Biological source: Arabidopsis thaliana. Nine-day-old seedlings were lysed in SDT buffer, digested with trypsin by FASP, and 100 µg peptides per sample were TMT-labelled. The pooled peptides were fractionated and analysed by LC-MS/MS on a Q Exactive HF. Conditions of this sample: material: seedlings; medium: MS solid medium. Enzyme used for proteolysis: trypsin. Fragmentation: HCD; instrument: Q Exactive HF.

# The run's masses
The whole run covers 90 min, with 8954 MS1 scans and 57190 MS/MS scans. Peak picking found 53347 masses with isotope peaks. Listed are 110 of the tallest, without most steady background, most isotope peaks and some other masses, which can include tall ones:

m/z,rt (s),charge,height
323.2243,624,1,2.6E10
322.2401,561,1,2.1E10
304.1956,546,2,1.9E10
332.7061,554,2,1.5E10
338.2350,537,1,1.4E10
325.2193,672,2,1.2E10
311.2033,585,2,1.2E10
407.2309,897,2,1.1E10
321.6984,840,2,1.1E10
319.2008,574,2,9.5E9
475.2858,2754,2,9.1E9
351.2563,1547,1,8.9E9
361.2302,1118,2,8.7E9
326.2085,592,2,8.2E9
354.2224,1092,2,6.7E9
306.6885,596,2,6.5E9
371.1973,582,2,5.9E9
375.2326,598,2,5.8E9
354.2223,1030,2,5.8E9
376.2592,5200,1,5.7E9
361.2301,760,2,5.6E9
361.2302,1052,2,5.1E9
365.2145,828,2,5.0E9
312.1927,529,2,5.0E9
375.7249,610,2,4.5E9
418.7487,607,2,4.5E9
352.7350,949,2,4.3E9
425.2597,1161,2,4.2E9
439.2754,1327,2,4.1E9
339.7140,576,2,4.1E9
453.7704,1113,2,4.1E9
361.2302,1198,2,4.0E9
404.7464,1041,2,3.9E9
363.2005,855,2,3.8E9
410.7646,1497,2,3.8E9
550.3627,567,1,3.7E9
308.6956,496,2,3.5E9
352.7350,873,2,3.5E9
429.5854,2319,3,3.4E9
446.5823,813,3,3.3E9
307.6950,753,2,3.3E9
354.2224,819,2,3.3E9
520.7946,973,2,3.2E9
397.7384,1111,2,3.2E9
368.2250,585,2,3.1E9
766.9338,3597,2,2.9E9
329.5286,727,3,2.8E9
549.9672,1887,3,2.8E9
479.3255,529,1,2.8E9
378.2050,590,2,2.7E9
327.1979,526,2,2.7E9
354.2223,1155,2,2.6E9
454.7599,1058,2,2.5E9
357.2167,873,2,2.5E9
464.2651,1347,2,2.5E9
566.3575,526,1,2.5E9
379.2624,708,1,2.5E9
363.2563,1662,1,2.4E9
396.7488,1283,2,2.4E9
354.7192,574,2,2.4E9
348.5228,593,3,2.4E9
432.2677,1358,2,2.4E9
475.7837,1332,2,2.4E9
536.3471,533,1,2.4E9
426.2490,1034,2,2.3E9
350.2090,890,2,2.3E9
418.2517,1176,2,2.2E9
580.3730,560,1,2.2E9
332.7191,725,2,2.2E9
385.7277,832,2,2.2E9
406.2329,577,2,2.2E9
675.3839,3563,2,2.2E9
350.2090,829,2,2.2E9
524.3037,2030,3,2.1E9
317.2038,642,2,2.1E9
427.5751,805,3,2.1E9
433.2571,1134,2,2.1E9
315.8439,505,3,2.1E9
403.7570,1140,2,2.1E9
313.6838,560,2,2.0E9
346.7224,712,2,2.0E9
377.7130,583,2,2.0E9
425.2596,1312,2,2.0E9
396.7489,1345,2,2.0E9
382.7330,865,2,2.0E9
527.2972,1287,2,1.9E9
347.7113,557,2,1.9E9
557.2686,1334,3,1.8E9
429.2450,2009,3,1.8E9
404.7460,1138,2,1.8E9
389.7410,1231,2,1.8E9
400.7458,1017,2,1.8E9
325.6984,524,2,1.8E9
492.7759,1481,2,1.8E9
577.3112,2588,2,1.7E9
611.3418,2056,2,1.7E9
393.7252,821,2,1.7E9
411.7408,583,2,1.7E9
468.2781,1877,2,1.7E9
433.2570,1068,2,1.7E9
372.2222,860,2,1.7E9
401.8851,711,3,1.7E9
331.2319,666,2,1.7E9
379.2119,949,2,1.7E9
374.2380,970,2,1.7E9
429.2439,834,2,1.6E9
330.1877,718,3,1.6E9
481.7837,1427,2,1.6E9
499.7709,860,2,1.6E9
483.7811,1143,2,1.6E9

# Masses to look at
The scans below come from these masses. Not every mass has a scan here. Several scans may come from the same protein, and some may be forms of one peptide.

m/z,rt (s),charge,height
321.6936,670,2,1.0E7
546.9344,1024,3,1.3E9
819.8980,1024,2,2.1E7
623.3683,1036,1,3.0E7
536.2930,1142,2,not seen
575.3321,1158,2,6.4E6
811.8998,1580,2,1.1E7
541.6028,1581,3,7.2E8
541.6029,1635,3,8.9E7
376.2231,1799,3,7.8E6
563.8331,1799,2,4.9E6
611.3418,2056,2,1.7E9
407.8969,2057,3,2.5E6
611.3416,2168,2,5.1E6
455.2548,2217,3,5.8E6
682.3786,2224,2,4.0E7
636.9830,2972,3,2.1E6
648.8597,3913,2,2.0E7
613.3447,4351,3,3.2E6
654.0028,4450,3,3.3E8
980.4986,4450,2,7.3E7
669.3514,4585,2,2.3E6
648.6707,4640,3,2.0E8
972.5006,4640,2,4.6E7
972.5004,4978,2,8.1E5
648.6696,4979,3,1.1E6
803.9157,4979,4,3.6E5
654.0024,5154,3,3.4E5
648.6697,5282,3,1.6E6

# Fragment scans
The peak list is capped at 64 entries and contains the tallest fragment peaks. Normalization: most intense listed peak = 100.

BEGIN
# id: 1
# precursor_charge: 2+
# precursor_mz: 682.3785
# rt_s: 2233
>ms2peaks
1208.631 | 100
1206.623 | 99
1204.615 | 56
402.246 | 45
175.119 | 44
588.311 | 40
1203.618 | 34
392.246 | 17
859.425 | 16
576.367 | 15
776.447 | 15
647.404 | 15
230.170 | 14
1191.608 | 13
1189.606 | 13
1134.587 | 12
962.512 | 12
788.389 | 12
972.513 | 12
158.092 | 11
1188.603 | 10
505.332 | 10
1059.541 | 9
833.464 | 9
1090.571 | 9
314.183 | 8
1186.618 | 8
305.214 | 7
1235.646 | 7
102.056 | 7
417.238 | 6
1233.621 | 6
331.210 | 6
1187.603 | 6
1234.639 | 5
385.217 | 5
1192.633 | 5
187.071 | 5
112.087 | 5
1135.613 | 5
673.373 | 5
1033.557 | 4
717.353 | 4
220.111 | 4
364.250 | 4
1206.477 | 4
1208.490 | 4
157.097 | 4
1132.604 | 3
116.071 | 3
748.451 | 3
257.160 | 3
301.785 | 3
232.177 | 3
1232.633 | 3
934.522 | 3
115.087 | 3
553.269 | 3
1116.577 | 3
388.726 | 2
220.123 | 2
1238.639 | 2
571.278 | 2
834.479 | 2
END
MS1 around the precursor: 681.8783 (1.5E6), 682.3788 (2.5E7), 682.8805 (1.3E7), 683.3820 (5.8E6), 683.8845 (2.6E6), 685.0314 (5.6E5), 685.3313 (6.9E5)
Rank 1: [TMTpro]-SLAAEGEAGVR (99%)
Source protein: Glycolate oxidase 1 (GLO1, Q9LRR9)
Annotated peaks: 102.056: immonium E; 112.087: immonium R-NH3; 158.092: y1-NH3; 175.119: y1; 257.160: y2-NH3; 305.214: tag ion; 314.183: y3-NH3; 331.210: y3; 364.250: a1; 385.217: y4-NH3; 392.246: b1; 402.246: y4; 505.332: b2; 571.278: y6-NH3; 576.367: b3; 588.311: y6; 647.404: b4; 673.373: prec-H2O++; 717.353: y7; 748.451: a5; 776.447: b5; 788.389: y8; 833.464: b6; 859.425: y9; 934.522: a7; 962.512: b7; 972.513: y10; 1033.557: b8; 1090.571: b9

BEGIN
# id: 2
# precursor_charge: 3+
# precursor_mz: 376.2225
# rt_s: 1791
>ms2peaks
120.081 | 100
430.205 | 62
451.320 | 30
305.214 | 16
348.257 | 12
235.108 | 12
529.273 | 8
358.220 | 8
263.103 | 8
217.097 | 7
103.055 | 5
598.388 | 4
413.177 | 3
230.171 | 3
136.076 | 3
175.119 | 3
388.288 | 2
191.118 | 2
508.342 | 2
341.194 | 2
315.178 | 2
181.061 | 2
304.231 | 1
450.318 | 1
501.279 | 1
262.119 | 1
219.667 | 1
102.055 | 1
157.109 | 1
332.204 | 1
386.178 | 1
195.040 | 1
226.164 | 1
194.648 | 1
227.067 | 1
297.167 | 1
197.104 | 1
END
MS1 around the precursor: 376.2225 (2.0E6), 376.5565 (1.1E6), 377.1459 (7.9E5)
Rank 1: RGTDVFK[TMTpro] (90%)
Source protein: Glycolate oxidase 1 (GLO1, Q9LRR9) (or a close relative)
Annotated peaks: 120.081: immonium F; 197.104: b2-NH3; 226.164: y1++; 297.167: b3-H2O; 305.214: tag ion; 315.178: b3; 413.177: b4-NH3; 430.205: b4; 451.320: y1; 501.279: a5; 529.273: b5; 598.388: y2

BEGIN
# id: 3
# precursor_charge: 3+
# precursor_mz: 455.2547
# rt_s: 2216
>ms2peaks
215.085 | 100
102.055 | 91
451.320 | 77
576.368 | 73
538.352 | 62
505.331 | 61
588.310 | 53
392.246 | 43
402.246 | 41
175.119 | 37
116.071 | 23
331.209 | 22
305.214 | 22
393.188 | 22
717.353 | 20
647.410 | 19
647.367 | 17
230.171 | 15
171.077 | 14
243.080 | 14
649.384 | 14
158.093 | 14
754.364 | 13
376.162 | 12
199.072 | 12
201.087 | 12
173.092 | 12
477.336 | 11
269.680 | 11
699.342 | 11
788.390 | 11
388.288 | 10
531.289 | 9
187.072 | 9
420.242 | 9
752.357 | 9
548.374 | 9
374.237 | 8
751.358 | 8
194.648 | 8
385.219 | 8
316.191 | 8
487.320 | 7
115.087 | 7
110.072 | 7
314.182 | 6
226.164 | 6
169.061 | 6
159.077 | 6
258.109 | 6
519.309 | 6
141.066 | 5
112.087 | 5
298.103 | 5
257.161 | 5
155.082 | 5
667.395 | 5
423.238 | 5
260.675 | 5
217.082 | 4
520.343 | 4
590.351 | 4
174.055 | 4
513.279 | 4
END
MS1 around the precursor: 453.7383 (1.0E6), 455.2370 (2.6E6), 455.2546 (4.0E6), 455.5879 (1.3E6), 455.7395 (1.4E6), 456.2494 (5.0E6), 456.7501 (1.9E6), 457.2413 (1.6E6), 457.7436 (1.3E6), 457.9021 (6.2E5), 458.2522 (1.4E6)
The same neutral mass as scan 1, at another charge and at about the same time. Shared peaks include scan 1's b3, b4, y1, y3, y4, y6, y7 and y8.
Rank 1: [TMTpro]-SLAAEGEAGVR (99%)
Source protein: Glycolate oxidase 1 (GLO1, Q9LRR9)
Annotated peaks: 102.055: immonium E; 112.087: immonium R-NH3; 158.093: y1-NH3; 175.119: y1; 257.161: y2-NH3; 258.109: internal AEG; 305.214: tag ion; 314.182: y3-NH3; 331.209: y3; 385.219: y4-NH3; 392.246: b1; 402.246: y4; 477.336: a2; 487.320: b2-H2O; 505.331: b2; 513.279: y5-H2O; 531.289: y5; 548.374: a3; 576.368: b3; 588.310: y6; 647.410: b4; 699.342: y7-H2O; 717.353: y7; 788.390: y8

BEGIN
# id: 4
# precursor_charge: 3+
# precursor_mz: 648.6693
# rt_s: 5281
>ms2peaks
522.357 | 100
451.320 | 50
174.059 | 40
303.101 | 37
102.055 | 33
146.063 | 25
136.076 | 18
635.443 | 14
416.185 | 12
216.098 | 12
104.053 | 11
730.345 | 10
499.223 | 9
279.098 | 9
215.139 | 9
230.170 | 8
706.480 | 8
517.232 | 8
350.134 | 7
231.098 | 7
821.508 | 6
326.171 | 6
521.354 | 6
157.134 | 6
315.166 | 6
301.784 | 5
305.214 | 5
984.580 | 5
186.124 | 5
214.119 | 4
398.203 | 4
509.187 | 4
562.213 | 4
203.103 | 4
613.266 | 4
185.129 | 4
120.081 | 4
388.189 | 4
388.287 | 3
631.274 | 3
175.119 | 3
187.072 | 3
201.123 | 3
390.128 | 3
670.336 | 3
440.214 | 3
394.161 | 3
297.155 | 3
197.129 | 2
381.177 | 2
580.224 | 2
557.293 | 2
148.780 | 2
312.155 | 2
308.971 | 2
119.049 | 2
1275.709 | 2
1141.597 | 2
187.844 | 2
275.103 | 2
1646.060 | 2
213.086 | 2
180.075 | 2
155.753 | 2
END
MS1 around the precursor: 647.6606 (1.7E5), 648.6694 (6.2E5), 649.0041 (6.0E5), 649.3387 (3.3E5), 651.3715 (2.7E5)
Rank 1: [Acetyl]-MEITNVTEYDAIAK[TMTpro] (99%)
Source protein: Glycolate oxidase 1 (GLO1, Q9LRR9) (or a close relative)
Annotated peaks: 102.055: immonium E; 104.053: immonium M; 136.076: immonium Y; 146.063: a1; 157.134: internal AI-CO; 174.059: b1; 185.129: internal AI; 186.124: internal NV-CO; 187.072: internal DA; 197.129: internal IT-H2O; 201.123: internal VT; 203.103: internal TE-CO; 213.086: internal TE-H2O; 214.119: internal NV; 215.139: internal IT; 216.098: internal TN; 231.098: internal TE; 275.103: a2; 279.098: internal YD; 297.155: internal TNV-H2O; 303.101: b2; 305.214: tag ion; 315.166: internal TNV; 350.134: internal YDA; 388.189: a3; 394.161: internal TEY; 416.185: b3; 451.320: y1; 499.223: b4-H2O; 509.187: internal TEYD; 517.232: b4; 522.357: y2; 613.266: b5-H2O; 631.274: b5; 635.443: y3; 706.480: y4; 730.345: b6; 821.508: y5

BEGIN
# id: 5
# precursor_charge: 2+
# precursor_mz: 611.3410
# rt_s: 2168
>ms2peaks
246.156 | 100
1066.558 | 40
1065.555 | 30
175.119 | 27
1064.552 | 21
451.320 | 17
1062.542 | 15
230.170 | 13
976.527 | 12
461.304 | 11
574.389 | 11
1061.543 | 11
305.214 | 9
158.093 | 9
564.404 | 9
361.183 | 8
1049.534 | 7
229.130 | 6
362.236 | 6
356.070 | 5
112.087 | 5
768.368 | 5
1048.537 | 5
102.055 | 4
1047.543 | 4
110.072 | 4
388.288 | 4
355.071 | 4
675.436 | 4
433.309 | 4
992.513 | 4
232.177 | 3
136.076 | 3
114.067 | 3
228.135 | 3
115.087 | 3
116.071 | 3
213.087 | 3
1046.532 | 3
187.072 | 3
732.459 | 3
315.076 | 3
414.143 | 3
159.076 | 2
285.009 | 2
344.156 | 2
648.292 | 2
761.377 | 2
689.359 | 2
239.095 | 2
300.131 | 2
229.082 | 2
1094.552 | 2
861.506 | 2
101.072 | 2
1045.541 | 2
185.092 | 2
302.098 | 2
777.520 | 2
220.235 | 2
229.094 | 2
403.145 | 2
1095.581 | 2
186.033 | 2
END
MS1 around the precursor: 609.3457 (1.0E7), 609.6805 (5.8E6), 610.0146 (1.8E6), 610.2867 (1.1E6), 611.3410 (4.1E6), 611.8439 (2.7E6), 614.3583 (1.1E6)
Rank 1: [TMTpro]-GVLTGEDAR (99%)
Source protein: Glycolate oxidase 1 (GLO1, Q9LRR9) (or a close relative)
Annotated peaks: 102.055: immonium E; 112.087: immonium R-NH3; 158.093: y1-NH3; 159.076: internal TG; 175.119: y1; 187.072: internal GE; 229.130: y2-NH3; 246.156: y2; 302.098: internal GED; 305.214: tag ion; 344.156: y3-NH3; 361.183: y3; 362.236: b1; 403.145: internal TGED; 433.309: a2; 461.304: b2; 574.389: b3; 648.292: y6; 675.436: b4; 732.459: b5; 761.377: y7; 861.506: b6; 976.527: b7

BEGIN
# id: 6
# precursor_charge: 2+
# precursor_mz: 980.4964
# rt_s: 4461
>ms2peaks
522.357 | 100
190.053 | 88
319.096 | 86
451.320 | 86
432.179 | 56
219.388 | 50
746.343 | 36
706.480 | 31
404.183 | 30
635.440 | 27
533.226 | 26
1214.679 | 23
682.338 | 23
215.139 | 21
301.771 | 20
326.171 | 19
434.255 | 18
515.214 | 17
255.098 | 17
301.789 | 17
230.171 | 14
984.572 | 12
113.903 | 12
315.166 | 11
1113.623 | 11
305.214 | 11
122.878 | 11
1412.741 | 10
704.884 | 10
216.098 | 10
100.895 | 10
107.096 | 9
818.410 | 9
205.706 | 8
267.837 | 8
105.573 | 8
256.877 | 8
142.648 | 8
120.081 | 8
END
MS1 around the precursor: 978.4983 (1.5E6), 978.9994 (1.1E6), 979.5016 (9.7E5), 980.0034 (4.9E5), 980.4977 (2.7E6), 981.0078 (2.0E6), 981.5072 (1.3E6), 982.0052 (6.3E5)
Against scan 4, the neutral mass is about 15.99 Da heavier. The peaks in common include scan 4's y1, y2, y3 and y4. Moved by the same mass: scan 4's b1 to 190.053, b2 to 319.096, b3 to 432.179, b4 to 533.226, b6 to 746.343.
Rank 1: [Acetyl]-M[Oxidation]EITNVTEYDAIAK[TMTpro] (99%)
Source protein: Glycolate oxidase 1 (GLO1, Q9LRR9) (or a close relative)
Annotated peaks: 190.053: b1; 215.139: internal IT; 216.098: internal TN; 255.098: b2-CH4SO; 305.214: tag ion; 315.166: internal TNV; 319.096: b2; 404.183: a3; 432.179: b3; 451.320: y1; 515.214: b4-H2O; 522.357: y2; 533.226: b4; 635.440: y3; 682.338: b6-CH4SO; 706.480: y4; 746.343: b6; 984.572: y6; 1113.623: y7

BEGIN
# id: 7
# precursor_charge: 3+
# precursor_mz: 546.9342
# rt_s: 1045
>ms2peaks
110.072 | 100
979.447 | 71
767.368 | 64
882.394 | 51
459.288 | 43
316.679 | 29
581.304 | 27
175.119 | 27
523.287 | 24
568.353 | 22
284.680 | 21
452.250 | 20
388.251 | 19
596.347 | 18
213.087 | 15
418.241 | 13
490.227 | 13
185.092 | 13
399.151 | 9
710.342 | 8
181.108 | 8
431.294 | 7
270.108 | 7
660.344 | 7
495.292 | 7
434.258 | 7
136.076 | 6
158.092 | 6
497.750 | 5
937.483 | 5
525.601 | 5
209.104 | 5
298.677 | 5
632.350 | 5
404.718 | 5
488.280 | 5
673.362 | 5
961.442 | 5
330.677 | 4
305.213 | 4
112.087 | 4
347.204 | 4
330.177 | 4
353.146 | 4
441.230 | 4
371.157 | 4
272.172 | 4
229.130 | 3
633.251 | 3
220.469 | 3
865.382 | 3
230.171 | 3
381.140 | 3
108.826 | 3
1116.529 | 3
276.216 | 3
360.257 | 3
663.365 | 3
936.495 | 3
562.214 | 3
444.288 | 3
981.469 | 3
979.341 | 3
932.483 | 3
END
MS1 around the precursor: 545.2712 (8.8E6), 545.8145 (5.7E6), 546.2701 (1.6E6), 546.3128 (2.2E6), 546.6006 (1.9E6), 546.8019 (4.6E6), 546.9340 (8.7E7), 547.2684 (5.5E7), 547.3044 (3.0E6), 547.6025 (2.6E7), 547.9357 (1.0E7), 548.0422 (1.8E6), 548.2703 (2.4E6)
Rank 1: [TMTpro]-M[Oxidation]AHPDGEYATAR (99%)
Source protein: Glycolate oxidase 1 (GLO1, Q9LRR9) (or a close relative)
Annotated peaks: 110.072: immonium H; 112.087: immonium R-NH3; 136.076: immonium Y; 158.092: y1-NH3; 175.119: y1; 181.108: internal AH-CO; 185.092: internal PD-CO; 209.104: internal AH; 213.087: internal PD; 229.130: y2-NH3; 270.108: internal PDG; 305.213: tag ion; 330.177: y3-NH3; 330.677: b3++; 347.204: y3; 399.151: internal PDGE; 418.241: y4; 452.250: b1; 459.288: b2-CH4SO; 490.227: y9++; 495.292: a2; 523.287: b2; 525.601: prec-CH4SO+++; 562.214: internal PDGEY; 581.304: y5; 596.347: b3-CH4SO; 632.350: a3; 633.251: internal PDGEYA; 660.344: b3; 710.342: y6; 767.368: y7; 882.394: y8; 961.442: y9-H2O; 979.447: y9

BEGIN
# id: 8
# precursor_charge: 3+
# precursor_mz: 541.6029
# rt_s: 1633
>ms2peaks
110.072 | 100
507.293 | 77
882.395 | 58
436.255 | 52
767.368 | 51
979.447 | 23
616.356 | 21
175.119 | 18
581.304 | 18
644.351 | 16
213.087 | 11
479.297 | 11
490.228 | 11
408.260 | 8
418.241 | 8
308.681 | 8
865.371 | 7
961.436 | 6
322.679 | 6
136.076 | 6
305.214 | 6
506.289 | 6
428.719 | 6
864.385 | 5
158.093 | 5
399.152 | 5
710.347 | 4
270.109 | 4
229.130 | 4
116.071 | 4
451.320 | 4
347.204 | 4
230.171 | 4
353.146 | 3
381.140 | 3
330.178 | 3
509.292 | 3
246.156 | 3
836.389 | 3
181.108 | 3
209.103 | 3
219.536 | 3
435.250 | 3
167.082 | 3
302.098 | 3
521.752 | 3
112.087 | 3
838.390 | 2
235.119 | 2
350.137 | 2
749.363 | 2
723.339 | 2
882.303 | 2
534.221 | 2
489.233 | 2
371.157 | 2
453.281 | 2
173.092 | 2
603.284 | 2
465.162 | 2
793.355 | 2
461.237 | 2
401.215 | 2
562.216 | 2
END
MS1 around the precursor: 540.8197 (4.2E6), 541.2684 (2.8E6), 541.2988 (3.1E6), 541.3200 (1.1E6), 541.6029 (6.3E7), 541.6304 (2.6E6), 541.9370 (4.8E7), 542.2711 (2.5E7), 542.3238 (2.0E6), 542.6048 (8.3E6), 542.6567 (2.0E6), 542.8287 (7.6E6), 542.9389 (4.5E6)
Compared with scan 7, this peptide measures about 15.99 Da lighter. The peaks in common include that scan's y3, y4, y5, y6, y7, y8, y9 and y9++. Moved by the same mass, divided by the ion's charge: that scan's b1 to 436.255, b2 to 507.293, b3 to 644.351, b3++ to 322.679.
Rank 1: [TMTpro]-MAHPDGEYATAR (99%)
Source protein: Glycolate oxidase 1 (GLO1, Q9LRR9) (or a close relative)
Annotated peaks: 110.072: immonium H; 112.087: immonium R-NH3; 136.076: immonium Y; 158.093: y1-NH3; 173.092: internal AT; 175.119: y1; 181.108: internal AH-CO; 209.103: internal AH; 213.087: internal PD; 229.130: y2-NH3; 235.119: internal HP; 246.156: y2; 270.109: internal PDG; 302.098: internal DGE; 305.214: tag ion; 322.679: b3++; 330.178: y3-NH3; 347.204: y3; 350.137: internal GEY; 399.152: internal PDGE; 401.215: y4-NH3; 408.260: a1; 418.241: y4; 428.719: b5++; 436.255: b1; 465.162: internal DGEY; 479.297: a2; 490.228: y9++; 507.293: b2; 521.752: b7++; 562.216: internal PDGEY; 581.304: y5; 603.284: b8++; 616.356: a3; 644.351: b3; 710.347: y6; 749.363: y7-H2O; 767.368: y7; 864.385: y8-H2O; 865.371: y8-NH3; 882.395: y8; 961.436: y9-H2O; 979.447: y9

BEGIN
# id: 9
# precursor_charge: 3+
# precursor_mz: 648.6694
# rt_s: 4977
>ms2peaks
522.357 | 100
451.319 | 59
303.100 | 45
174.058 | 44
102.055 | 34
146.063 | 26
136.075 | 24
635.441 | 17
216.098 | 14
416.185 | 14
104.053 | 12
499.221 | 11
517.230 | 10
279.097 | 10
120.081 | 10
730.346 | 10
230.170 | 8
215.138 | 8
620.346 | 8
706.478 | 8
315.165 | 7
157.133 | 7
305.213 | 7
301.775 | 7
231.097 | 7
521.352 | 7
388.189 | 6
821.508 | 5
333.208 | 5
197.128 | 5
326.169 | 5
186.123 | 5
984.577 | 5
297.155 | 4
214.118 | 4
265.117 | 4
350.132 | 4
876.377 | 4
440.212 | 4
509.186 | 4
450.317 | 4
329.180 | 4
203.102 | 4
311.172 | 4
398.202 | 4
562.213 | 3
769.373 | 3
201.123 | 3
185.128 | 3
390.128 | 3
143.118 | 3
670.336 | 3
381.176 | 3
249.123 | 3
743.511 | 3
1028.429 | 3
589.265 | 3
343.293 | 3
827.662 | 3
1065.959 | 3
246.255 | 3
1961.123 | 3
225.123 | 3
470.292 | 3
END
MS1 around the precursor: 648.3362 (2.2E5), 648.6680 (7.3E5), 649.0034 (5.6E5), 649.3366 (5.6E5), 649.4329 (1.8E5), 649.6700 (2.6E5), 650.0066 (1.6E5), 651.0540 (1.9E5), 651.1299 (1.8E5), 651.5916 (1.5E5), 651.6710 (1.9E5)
Same precursor as scan 4, but 5 min earlier. Shared peaks include that scan's b3, b4, b6, y1, y2, y3, y4 and y5.
Rank 1: [Acetyl]-MEITNVTEYDAIAK[TMTpro] (99%)
Source protein: Glycolate oxidase 1 (GLO1, Q9LRR9) (or a close relative)
Annotated peaks: 102.055: immonium E; 104.053: immonium M; 136.075: immonium Y; 146.063: a1; 157.133: internal AI-CO; 174.058: b1; 185.128: internal AI; 186.123: internal NV-CO; 197.128: internal IT-H2O; 201.123: internal VT; 203.102: internal TE-CO; 214.118: internal NV; 215.138: internal IT; 216.098: internal TN; 231.097: internal TE; 279.097: internal YD; 297.155: internal TNV-H2O; 303.100: b2; 305.213: tag ion; 311.172: internal ITN-H2O; 315.165: internal TNV; 329.180: internal ITN; 350.132: internal YDA; 388.189: a3; 416.185: b3; 451.319: y1; 499.221: b4-H2O; 509.186: internal TEYD; 517.230: b4; 522.357: y2; 635.441: y3; 706.478: y4; 730.346: b6; 821.508: y5; 984.577: y6

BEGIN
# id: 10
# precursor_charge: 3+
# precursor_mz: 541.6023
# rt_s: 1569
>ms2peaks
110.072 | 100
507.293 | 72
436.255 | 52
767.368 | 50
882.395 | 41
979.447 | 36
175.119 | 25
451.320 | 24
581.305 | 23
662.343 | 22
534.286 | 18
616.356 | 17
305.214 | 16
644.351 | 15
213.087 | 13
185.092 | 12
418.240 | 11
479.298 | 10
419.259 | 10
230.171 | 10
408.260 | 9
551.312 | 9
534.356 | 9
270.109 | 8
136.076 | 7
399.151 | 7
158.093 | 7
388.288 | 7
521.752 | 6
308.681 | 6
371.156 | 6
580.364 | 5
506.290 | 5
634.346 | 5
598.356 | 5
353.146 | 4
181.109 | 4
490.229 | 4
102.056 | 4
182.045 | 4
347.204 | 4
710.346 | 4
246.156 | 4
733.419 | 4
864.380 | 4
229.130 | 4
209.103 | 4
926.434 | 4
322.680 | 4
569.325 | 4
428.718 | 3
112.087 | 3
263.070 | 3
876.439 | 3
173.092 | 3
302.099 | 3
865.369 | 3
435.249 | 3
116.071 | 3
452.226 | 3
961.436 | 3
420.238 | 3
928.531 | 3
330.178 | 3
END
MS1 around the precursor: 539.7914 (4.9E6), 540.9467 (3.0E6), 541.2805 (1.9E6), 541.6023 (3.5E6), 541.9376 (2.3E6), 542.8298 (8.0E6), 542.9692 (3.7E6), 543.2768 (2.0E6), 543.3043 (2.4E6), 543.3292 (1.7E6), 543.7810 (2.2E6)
Same precursor as scan 8. Recurring here: that scan's y3, y4, y5, y6, y7, y8, y9 and y9++.
Rank 1: [TMTpro]-MAHPDGEYATAR (99%)
Source protein: Glycolate oxidase 1 (GLO1, Q9LRR9) (or a close relative)
Annotated peaks: 102.056: immonium E; 110.072: immonium H; 112.087: immonium R-NH3; 136.076: immonium Y; 158.093: y1-NH3; 173.092: internal AT; 175.119: y1; 181.109: internal AH-CO; 185.092: internal PD-CO; 209.103: internal AH; 213.087: internal PD; 229.130: y2-NH3; 246.156: y2; 270.109: internal PDG; 302.099: internal DGE; 305.214: tag ion; 322.680: b3++; 330.178: y3-NH3; 347.204: y3; 399.151: internal PDGE; 408.260: a1; 418.240: y4; 428.718: b5++; 436.255: b1; 479.298: a2; 490.229: y9++; 507.293: b2; 521.752: b7++; 581.305: y5; 616.356: a3; 644.351: b3; 710.346: y6; 767.368: y7; 864.380: y8-H2O; 865.369: y8-NH3; 882.395: y8; 961.436: y9-H2O; 979.447: y9

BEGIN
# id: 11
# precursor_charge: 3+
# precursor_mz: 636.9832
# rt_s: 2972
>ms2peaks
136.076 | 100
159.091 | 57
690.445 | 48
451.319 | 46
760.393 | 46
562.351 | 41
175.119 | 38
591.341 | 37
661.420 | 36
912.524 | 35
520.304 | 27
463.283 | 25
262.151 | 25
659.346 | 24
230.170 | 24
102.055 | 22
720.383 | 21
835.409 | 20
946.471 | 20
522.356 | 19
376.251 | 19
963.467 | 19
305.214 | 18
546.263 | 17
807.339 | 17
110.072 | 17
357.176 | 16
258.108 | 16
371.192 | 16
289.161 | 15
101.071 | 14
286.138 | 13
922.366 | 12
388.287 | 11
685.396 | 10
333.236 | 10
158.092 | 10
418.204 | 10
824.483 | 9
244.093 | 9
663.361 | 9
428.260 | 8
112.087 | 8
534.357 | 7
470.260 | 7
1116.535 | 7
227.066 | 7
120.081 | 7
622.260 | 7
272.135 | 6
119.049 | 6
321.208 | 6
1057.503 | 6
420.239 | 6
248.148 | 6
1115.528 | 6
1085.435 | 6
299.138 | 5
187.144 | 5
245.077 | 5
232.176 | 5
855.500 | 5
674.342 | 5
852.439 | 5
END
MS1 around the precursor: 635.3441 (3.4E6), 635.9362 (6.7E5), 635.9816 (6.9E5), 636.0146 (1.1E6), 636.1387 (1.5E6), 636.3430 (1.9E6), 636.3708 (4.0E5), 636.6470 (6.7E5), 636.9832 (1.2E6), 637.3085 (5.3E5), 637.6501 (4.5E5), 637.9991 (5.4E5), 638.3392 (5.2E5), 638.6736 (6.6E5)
Rank 1: [TMTpro]-ASGAEDQWTLQENR (99%)
Source protein: Glycolate oxidase 1 (GLO1, Q9LRR9) (or a close relative)
Annotated peaks: 101.071: immonium Q; 102.055: immonium E; 112.087: immonium R-NH3; 158.092: y1-NH3; 159.091: immonium W; 175.119: y1; 258.108: internal GAE; 272.135: y2-NH3; 289.161: y2; 305.214: tag ion; 371.192: internal LQE; 376.251: b1; 418.204: y3; 463.283: b2; 520.304: b3; 546.263: y4; 591.341: b4; 659.346: y5; 720.383: b5; 760.393: y6; 835.409: b6; 946.471: y7; 963.467: b7; 1057.503: y8-NH3

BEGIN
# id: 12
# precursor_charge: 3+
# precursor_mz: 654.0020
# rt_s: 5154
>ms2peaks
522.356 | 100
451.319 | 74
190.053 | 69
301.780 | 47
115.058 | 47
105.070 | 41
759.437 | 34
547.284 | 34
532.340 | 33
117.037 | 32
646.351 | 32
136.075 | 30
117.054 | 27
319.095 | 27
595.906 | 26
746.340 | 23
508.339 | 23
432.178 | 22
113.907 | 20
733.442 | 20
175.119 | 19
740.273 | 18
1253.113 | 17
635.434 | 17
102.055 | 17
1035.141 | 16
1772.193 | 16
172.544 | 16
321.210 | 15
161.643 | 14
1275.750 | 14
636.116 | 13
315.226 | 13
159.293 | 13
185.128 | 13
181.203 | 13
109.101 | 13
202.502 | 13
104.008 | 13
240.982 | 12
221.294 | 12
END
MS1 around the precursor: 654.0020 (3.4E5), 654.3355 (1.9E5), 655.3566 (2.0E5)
The same neutral mass as scan 6, in a different charge state, but 12 min later. The peaks in common include scan 6's b1, b2, b3, b6, y1, y2 and y3.
Rank 1: [Acetyl]-M[Oxidation]EITNVTEYDAIAK[TMTpro] (99%)
Source protein: Glycolate oxidase 1 (GLO1, Q9LRR9) (or a close relative)
Annotated peaks: 102.055: immonium E; 136.075: immonium Y; 190.053: b1; 319.095: b2; 432.178: b3; 451.319: y1; 522.356: y2; 635.434: y3; 746.340: b6

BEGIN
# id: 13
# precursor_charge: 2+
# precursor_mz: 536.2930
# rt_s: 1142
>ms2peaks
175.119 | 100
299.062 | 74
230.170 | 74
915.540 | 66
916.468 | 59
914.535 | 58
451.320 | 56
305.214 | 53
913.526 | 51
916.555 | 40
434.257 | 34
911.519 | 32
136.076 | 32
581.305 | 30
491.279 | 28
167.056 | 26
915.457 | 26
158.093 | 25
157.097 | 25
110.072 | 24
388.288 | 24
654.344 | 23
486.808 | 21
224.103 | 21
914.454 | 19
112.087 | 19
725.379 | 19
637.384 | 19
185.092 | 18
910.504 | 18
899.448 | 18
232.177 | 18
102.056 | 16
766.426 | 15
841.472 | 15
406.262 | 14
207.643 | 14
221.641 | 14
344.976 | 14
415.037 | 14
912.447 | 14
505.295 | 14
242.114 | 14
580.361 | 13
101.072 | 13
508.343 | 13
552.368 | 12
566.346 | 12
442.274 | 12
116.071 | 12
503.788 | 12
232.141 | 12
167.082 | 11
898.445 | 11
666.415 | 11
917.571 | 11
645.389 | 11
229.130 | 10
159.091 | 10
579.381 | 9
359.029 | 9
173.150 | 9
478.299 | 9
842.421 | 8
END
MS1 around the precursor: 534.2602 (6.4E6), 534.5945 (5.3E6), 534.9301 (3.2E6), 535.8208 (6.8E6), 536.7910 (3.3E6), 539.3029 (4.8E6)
Rank 1: [TMTpro]-GEYATAR (95%)
Source protein: Glycolate oxidase 1 (GLO1, Q9LRR9) (or a close relative)
Annotated peaks: 102.056: immonium E; 112.087: immonium R-NH3; 136.076: immonium Y; 158.093: y1-NH3; 175.119: y1; 229.130: y2-NH3; 305.214: tag ion; 491.279: b2; 581.305: y5; 654.344: b3; 725.379: b4

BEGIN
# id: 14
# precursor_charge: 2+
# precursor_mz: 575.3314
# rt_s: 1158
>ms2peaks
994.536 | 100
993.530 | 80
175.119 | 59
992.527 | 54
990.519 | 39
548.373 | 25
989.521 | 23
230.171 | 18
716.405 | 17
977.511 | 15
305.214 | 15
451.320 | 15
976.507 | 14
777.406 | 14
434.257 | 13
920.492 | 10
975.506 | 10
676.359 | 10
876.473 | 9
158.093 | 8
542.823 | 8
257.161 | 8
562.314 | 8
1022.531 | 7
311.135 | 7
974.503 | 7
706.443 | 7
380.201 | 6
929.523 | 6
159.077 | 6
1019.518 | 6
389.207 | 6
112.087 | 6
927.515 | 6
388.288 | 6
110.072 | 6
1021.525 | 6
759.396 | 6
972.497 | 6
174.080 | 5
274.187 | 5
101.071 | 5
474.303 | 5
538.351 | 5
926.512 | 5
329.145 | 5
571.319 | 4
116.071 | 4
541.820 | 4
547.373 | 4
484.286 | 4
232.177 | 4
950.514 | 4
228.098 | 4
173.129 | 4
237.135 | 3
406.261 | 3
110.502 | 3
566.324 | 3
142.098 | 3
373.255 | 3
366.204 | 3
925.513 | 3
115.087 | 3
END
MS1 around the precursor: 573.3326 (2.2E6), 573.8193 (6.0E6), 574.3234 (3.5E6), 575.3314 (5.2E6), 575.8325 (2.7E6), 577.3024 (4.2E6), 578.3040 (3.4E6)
Rank 1: [TMTpro]-EQNTVVR (99%)
Source protein: At2g45510 (CYP704A2, O64631)
Annotated peaks: 101.071: immonium Q; 112.087: immonium R-NH3; 158.093: y1-NH3; 175.119: y1; 257.161: y2-NH3; 274.187: y2; 305.214: tag ion; 373.255: y3; 406.261: a1; 434.257: b1; 474.303: y4; 562.314: b2; 566.324: prec-H2O++; 571.319: y5-NH3; 676.359: b3; 716.405: y6; 759.396: b4-H2O; 777.406: b4; 876.473: b5

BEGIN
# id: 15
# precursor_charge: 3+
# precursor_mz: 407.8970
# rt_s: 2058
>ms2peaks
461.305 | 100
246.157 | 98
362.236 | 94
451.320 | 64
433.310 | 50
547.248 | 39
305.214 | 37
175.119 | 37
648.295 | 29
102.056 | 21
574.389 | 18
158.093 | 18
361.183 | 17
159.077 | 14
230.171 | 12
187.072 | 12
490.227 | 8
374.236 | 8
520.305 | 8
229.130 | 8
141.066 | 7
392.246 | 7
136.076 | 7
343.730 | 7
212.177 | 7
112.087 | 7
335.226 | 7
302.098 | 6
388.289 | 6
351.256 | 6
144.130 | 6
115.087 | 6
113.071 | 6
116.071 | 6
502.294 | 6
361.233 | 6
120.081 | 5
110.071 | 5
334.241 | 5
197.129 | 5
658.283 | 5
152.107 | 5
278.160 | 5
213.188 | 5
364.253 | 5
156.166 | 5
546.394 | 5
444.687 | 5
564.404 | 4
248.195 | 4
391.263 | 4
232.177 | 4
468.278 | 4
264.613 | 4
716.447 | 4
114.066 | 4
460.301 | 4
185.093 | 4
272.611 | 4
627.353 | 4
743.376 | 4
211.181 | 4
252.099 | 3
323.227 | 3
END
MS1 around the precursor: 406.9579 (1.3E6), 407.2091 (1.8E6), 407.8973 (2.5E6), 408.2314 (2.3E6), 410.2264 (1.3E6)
The same neutral mass as scan 5, in a different charge state, but 2 min earlier. Recurring here: that scan's b1, b2, b3, y1, y2, y3 and y6.
Rank 1: [TMTpro]-GVLTGEDAR (99%)
Source protein: Glycolate oxidase 1 (GLO1, Q9LRR9) (or a close relative)
Annotated peaks: 102.056: immonium E; 112.087: immonium R-NH3; 141.066: internal TG-H2O; 158.093: y1-NH3; 159.077: internal TG; 175.119: y1; 187.072: internal GE; 229.130: y2-NH3; 246.157: y2; 302.098: internal GED; 305.214: tag ion; 334.241: a1; 361.183: y3; 362.236: b1; 433.310: a2; 461.305: b2; 490.227: y4; 546.394: a3; 547.248: y5; 574.389: b3; 648.295: y6; 743.376: y7-H2O

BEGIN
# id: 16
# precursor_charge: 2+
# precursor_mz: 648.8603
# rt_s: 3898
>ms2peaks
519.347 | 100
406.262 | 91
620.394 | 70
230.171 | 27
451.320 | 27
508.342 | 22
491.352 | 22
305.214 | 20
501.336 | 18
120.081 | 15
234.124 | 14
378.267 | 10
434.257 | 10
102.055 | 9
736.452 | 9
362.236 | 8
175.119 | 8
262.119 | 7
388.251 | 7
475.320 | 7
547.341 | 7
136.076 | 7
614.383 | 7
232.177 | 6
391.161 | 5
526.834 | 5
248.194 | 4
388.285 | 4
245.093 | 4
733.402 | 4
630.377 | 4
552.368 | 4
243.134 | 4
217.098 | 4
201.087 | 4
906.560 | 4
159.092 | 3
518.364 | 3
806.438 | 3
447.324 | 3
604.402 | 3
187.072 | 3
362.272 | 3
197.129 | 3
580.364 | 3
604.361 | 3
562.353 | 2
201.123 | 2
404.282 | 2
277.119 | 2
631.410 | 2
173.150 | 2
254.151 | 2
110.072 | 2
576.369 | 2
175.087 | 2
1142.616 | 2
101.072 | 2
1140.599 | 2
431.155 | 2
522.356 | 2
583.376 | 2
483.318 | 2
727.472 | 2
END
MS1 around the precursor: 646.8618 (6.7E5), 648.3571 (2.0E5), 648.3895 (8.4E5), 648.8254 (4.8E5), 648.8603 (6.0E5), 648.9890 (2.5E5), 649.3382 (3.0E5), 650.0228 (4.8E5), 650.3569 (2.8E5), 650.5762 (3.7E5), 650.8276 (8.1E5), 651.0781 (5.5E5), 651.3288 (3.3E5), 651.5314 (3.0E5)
Rank 1: NFEGLDLGK[TMTpro] (99%)
Source protein: Glycolate oxidase 1 (GLO1, Q9LRR9) (or a close relative)
Annotated peaks: 102.055: immonium E; 120.081: immonium F; 234.124: a2; 245.093: b2-NH3; 262.119: b2; 305.214: tag ion; 391.161: b3; 431.155: b4-NH3; 451.320: y1; 508.342: y2; 604.402: y3-NH3; 736.452: y4; 906.560: y6

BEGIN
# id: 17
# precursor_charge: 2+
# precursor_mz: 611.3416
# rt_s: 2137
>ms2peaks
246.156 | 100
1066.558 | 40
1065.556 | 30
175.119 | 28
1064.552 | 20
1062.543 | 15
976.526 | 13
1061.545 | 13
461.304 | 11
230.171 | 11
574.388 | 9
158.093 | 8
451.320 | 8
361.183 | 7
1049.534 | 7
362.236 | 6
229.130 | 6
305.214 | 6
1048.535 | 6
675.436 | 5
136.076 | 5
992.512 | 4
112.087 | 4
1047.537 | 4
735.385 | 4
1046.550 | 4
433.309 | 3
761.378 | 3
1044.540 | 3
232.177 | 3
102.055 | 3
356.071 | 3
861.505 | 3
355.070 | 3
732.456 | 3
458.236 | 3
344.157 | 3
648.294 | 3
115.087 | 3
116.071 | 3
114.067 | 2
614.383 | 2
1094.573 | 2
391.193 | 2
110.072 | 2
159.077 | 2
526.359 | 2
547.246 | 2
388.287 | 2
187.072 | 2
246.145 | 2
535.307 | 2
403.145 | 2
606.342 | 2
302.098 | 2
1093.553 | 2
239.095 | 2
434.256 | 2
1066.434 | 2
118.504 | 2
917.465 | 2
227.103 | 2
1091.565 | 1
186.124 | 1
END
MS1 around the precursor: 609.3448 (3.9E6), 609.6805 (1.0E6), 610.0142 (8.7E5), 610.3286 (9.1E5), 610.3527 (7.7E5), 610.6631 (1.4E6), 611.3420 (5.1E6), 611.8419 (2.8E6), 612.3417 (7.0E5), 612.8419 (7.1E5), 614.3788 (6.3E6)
Same neutral mass as scan 15, at another charge. Recurring here: scan 15's b1, b2, b3, y1, y2, y3, y5 and y6.
Rank 1: [TMTpro]-GVLTGEDAR (99%)
Source protein: Glycolate oxidase 1 (GLO1, Q9LRR9) (or a close relative)
Annotated peaks: 102.055: immonium E; 112.087: immonium R-NH3; 158.093: y1-NH3; 159.077: internal TG; 175.119: y1; 187.072: internal GE; 229.130: y2-NH3; 246.156: y2; 302.098: internal GED; 305.214: tag ion; 344.157: y3-NH3; 361.183: y3; 362.236: b1; 403.145: internal TGED; 433.309: a2; 461.304: b2; 547.246: y5; 574.388: b3; 648.294: y6; 675.436: b4; 732.456: b5; 761.378: y7; 861.505: b6; 976.526: b7

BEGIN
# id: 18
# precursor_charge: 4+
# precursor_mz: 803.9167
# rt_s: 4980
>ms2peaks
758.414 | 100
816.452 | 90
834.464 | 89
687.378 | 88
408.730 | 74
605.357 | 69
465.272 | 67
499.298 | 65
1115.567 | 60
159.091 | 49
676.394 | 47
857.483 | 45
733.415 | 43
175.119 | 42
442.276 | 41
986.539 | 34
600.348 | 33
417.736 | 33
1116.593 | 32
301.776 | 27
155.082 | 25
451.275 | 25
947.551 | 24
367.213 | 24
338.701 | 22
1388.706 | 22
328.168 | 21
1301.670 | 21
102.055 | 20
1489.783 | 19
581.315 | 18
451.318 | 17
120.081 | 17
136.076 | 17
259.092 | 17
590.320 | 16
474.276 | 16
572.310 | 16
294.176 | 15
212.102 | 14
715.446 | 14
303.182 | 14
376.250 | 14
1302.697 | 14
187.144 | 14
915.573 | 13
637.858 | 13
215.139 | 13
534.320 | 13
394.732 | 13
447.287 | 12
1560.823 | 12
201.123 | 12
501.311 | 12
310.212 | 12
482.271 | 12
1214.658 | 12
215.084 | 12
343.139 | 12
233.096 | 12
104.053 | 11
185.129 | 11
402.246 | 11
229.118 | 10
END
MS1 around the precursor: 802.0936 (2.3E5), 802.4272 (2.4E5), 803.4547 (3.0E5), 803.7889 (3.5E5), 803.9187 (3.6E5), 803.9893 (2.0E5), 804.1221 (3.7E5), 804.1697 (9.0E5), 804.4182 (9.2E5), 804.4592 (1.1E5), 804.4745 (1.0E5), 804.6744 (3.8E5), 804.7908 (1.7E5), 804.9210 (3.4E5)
Rank 1: [TMTpro]-AASAAGTIMTLSSWATSSVEEVASTGPGIR (99%)
Source protein: Glycolate oxidase 1 (GLO1, Q9LRR9) (or a close relative)
Annotated peaks: 102.055: immonium E; 104.053: immonium M; 155.082: internal GP; 159.091: immonium W; 175.119: y1; 187.144: internal TI-CO; 201.123: internal LS; 212.102: internal GPG; 215.084: internal MT-H2O; 215.139: internal TI; 229.118: internal VE; 233.096: internal MT; 259.092: internal EE; 376.250: b1; 442.276: y4; 447.287: b2; 482.271: y5-NH3; 499.298: y5; 534.320: b3; 600.348: y6; 605.357: b4; 676.394: b5; 687.378: y7; 733.415: b6; 758.414: y8; 816.452: b7-H2O; 834.464: b7; 857.483: y9; 947.551: b8; 1115.567: y11; 1301.670: y13; 1388.706: y14

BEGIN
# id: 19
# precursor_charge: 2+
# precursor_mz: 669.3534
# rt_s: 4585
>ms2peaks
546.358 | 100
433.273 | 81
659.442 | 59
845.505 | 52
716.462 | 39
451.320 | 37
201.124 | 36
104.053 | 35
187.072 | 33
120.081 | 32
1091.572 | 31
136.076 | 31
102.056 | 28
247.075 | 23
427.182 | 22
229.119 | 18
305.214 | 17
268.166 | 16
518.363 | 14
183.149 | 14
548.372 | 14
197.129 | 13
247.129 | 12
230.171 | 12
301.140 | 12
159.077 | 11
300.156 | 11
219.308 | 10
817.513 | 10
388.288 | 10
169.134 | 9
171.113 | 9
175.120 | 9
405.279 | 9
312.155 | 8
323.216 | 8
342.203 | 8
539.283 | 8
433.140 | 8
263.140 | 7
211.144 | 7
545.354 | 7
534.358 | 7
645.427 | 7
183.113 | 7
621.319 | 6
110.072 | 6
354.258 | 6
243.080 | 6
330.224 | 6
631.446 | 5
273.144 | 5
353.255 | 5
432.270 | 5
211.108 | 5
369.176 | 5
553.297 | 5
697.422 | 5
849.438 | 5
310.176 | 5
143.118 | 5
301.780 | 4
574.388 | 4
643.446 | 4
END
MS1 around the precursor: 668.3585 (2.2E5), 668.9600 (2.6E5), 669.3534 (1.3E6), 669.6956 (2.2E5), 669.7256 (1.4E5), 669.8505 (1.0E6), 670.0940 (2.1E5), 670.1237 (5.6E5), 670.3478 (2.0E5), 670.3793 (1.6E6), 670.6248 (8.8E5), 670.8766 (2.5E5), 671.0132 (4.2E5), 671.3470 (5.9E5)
Rank 1: [TMTpro]-QILGEMDID (80%)
Source protein: Ribosomal RNA-processing protein 43 (At1g60080, Q9ZUI4), if the peptide is right
Annotated peaks: 102.056: immonium E; 104.053: immonium M; 143.118: internal LG-CO; 159.077: internal GE-CO; 171.113: internal LG; 187.072: internal GE; 229.119: y2-H2O; 247.075: internal MD; 247.129: y2; 300.156: internal LGE; 305.214: tag ion; 405.279: a1; 433.140: internal GEMD; 433.273: b1; 518.363: a2; 546.358: b2; 631.446: a3; 659.442: b3; 716.462: b4; 817.513: a5; 845.505: b5; 1091.572: b7

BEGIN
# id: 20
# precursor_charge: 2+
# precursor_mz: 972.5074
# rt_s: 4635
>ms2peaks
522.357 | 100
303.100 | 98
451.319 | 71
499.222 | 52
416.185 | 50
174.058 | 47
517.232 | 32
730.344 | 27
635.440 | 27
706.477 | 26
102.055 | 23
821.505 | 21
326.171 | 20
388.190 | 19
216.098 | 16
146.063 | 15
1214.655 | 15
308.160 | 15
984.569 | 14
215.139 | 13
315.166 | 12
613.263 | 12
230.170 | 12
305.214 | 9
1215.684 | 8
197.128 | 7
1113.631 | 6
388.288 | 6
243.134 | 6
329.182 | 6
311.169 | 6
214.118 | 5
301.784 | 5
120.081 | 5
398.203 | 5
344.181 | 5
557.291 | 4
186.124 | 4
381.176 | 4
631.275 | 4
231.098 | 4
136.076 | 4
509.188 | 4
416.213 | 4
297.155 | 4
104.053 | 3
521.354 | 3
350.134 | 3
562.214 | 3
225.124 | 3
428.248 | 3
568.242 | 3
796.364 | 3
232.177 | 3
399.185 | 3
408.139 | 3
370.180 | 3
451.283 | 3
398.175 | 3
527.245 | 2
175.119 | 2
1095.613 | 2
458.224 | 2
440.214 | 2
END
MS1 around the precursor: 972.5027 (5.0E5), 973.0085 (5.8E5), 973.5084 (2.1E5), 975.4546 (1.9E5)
The same neutral mass as scan 9, at another charge, but 6 min earlier. Recurring here: scan 9's b4, b6, y1, y2, y3, y4, y5 and y6.
Rank 1: [Acetyl]-MEITNVTEYDAIAK[TMTpro] (90%)
Source protein: Glycolate oxidase 1 (GLO1, Q9LRR9) (or a close relative)
Annotated peaks: 102.055: immonium E; 104.053: immonium M; 136.076: immonium Y; 146.063: a1; 174.058: b1; 186.124: internal NV-CO; 197.128: internal IT-H2O; 214.118: internal NV; 215.139: internal IT; 216.098: internal TN; 225.124: internal EI-H2O; 231.098: internal TE; 243.134: internal EI; 297.155: internal TNV-H2O; 303.100: b2; 305.214: tag ion; 311.169: internal ITN-H2O; 315.166: internal TNV; 326.171: internal EIT-H2O; 329.182: internal ITN; 344.181: internal EIT; 350.134: internal YDA; 388.190: a3; 398.175: b3-H2O; 408.139: internal EYD; 416.185: b3; 416.213: internal TNVT; 428.248: internal ITNV; 451.319: y1; 458.224: internal EITN; 499.222: b4-H2O; 509.188: internal TEYD; 517.232: b4; 522.357: y2; 613.263: b5-H2O; 631.275: b5; 635.440: y3; 706.477: y4; 730.344: b6; 821.505: y5; 984.569: y6; 1214.655: y8

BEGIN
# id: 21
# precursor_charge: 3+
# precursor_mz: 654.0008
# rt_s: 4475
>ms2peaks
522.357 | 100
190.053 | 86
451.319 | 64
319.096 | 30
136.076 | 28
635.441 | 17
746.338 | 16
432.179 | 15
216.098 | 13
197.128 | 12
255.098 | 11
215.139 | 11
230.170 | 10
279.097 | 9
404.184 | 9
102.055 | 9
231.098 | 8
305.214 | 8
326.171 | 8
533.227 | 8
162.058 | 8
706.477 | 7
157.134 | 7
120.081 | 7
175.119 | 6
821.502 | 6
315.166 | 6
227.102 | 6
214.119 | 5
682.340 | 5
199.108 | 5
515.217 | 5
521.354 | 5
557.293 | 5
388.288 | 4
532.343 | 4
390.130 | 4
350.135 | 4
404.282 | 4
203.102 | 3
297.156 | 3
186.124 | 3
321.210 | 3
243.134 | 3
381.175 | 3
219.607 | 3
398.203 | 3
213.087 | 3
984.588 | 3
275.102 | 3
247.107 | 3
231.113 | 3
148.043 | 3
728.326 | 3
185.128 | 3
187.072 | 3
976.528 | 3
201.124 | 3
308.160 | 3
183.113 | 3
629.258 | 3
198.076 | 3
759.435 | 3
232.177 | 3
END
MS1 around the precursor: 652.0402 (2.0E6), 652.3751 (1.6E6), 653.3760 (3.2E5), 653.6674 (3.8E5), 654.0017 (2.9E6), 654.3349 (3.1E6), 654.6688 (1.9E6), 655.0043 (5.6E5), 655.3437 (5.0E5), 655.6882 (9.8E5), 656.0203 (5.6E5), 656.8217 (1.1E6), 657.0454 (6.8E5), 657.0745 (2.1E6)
The same neutral mass as scan 6, in a different charge state and at about the same time. Shared peaks include scan 6's b2, b3, b4, b6, y1, y2, y3 and y4.
Rank 1: [Acetyl]-M[Oxidation]EITNVTEYDAIAK[TMTpro] (99%)
Source protein: Glycolate oxidase 1 (GLO1, Q9LRR9) (or a close relative)
Annotated peaks: 102.055: immonium E; 136.076: immonium Y; 157.134: internal AI-CO; 162.058: a1; 183.113: internal VT-H2O; 185.128: internal AI; 186.124: internal NV-CO; 187.072: internal DA; 190.053: b1; 197.128: internal IT-H2O; 201.124: internal VT; 203.102: internal TE-CO; 213.087: internal TE-H2O; 214.119: internal NV; 215.139: internal IT; 216.098: internal TN; 231.098: internal TE; 243.134: internal EI; 255.098: b2-CH4SO; 279.097: internal YD; 297.156: internal TNV-H2O; 305.214: tag ion; 315.166: internal TNV; 319.096: b2; 350.135: internal YDA; 404.184: a3; 432.179: b3; 451.319: y1; 515.217: b4-H2O; 522.357: y2; 533.227: b4; 629.258: b5-H2O; 635.441: y3; 682.340: b6-CH4SO; 706.477: y4; 728.326: b6-H2O; 746.338: b6; 821.502: y5

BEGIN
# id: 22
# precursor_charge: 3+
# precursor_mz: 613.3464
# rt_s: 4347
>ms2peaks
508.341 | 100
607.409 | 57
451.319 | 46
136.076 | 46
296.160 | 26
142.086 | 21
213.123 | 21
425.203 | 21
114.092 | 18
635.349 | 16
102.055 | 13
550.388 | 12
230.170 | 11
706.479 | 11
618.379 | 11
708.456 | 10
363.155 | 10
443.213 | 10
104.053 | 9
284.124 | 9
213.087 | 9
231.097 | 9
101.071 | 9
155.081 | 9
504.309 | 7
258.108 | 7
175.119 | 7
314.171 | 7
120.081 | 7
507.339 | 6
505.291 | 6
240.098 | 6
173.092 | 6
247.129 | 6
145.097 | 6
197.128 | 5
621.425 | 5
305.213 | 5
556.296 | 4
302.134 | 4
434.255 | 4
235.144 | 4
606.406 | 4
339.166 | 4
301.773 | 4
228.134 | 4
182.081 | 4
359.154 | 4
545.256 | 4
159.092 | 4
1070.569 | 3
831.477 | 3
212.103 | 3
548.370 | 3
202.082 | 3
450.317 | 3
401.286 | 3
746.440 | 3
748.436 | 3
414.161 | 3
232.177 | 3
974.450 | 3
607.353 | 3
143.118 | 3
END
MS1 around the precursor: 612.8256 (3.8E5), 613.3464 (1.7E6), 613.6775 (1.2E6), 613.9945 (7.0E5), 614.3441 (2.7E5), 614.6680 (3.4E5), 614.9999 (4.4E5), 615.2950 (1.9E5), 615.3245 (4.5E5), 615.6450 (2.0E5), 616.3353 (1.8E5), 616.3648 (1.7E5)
Rank 1: no reliable match

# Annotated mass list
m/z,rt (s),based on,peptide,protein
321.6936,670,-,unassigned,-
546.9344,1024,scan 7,[TMTpro]-M[Oxidation]AHPDGEYATAR,GLO1 (or a close relative)
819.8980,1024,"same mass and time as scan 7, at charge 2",[TMTpro]-M[Oxidation]AHPDGEYATAR,GLO1 (or a close relative)
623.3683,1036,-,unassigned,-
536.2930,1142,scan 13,[TMTpro]-GEYATAR,GLO1 (or a close relative)
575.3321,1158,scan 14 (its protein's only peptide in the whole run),[TMTpro]-EQNTVVR,CYP704A2 (rests on one peptide)
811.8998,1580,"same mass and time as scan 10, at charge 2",[TMTpro]-MAHPDGEYATAR,GLO1 (or a close relative)
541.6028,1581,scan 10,[TMTpro]-MAHPDGEYATAR,GLO1 (or a close relative)
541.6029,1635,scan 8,[TMTpro]-MAHPDGEYATAR,GLO1 (or a close relative)
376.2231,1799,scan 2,RGTDVFK[TMTpro],GLO1 (or a close relative)
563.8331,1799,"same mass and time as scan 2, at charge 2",RGTDVFK[TMTpro],GLO1 (or a close relative)
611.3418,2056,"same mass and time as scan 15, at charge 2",[TMTpro]-GVLTGEDAR,GLO1 (or a close relative)
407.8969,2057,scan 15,[TMTpro]-GVLTGEDAR,GLO1 (or a close relative)
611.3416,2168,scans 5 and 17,[TMTpro]-GVLTGEDAR,GLO1 (or a close relative)
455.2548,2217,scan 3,[TMTpro]-SLAAEGEAGVR,GLO1
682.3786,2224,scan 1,[TMTpro]-SLAAEGEAGVR,GLO1
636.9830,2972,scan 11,[TMTpro]-ASGAEDQWTLQENR,GLO1 (or a close relative)
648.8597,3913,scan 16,NFEGLDLGK[TMTpro],GLO1 (or a close relative)
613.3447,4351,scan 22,unassigned,-
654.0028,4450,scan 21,[Acetyl]-M[Oxidation]EITNVTEYDAIAK[TMTpro],GLO1 (or a close relative)
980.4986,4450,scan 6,[Acetyl]-M[Oxidation]EITNVTEYDAIAK[TMTpro],GLO1 (or a close relative)
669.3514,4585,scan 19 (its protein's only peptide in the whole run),[TMTpro]-QILGEMDID (uncertain),"Ribosomal RNA-processing protein 43 (Q9ZUI4), if the peptide is right (rests on one peptide)"
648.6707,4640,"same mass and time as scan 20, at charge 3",[Acetyl]-MEITNVTEYDAIAK[TMTpro],GLO1 (or a close relative)
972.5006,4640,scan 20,[Acetyl]-MEITNVTEYDAIAK[TMTpro],GLO1 (or a close relative)
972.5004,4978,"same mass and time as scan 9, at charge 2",[Acetyl]-MEITNVTEYDAIAK[TMTpro],GLO1 (or a close relative)
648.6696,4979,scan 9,[Acetyl]-MEITNVTEYDAIAK[TMTpro],GLO1 (or a close relative)
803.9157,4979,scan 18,[TMTpro]-AASAAGTIMTLSSWATSSVEEVASTGPGIR,GLO1 (or a close relative)
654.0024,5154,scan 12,[Acetyl]-M[Oxidation]EITNVTEYDAIAK[TMTpro],GLO1 (or a close relative)
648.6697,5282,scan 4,[Acetyl]-MEITNVTEYDAIAK[TMTpro],GLO1 (or a close relative)

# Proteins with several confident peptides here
- Scans 1, 2, 3, 4, 5, 6, 7, 8, 9, 10, 11, 12, 13, 15, 16, 17, 18, 20 and 21: 9 peptides of Glycolate oxidase 1 (GLO1, Q9LRR9). These scans cover residues 1-14, 26-39, 83-124, 182-190, 231-239, 290-296 and 314-324 of its 367 residues. 8 of the peptides could also come from a close relative.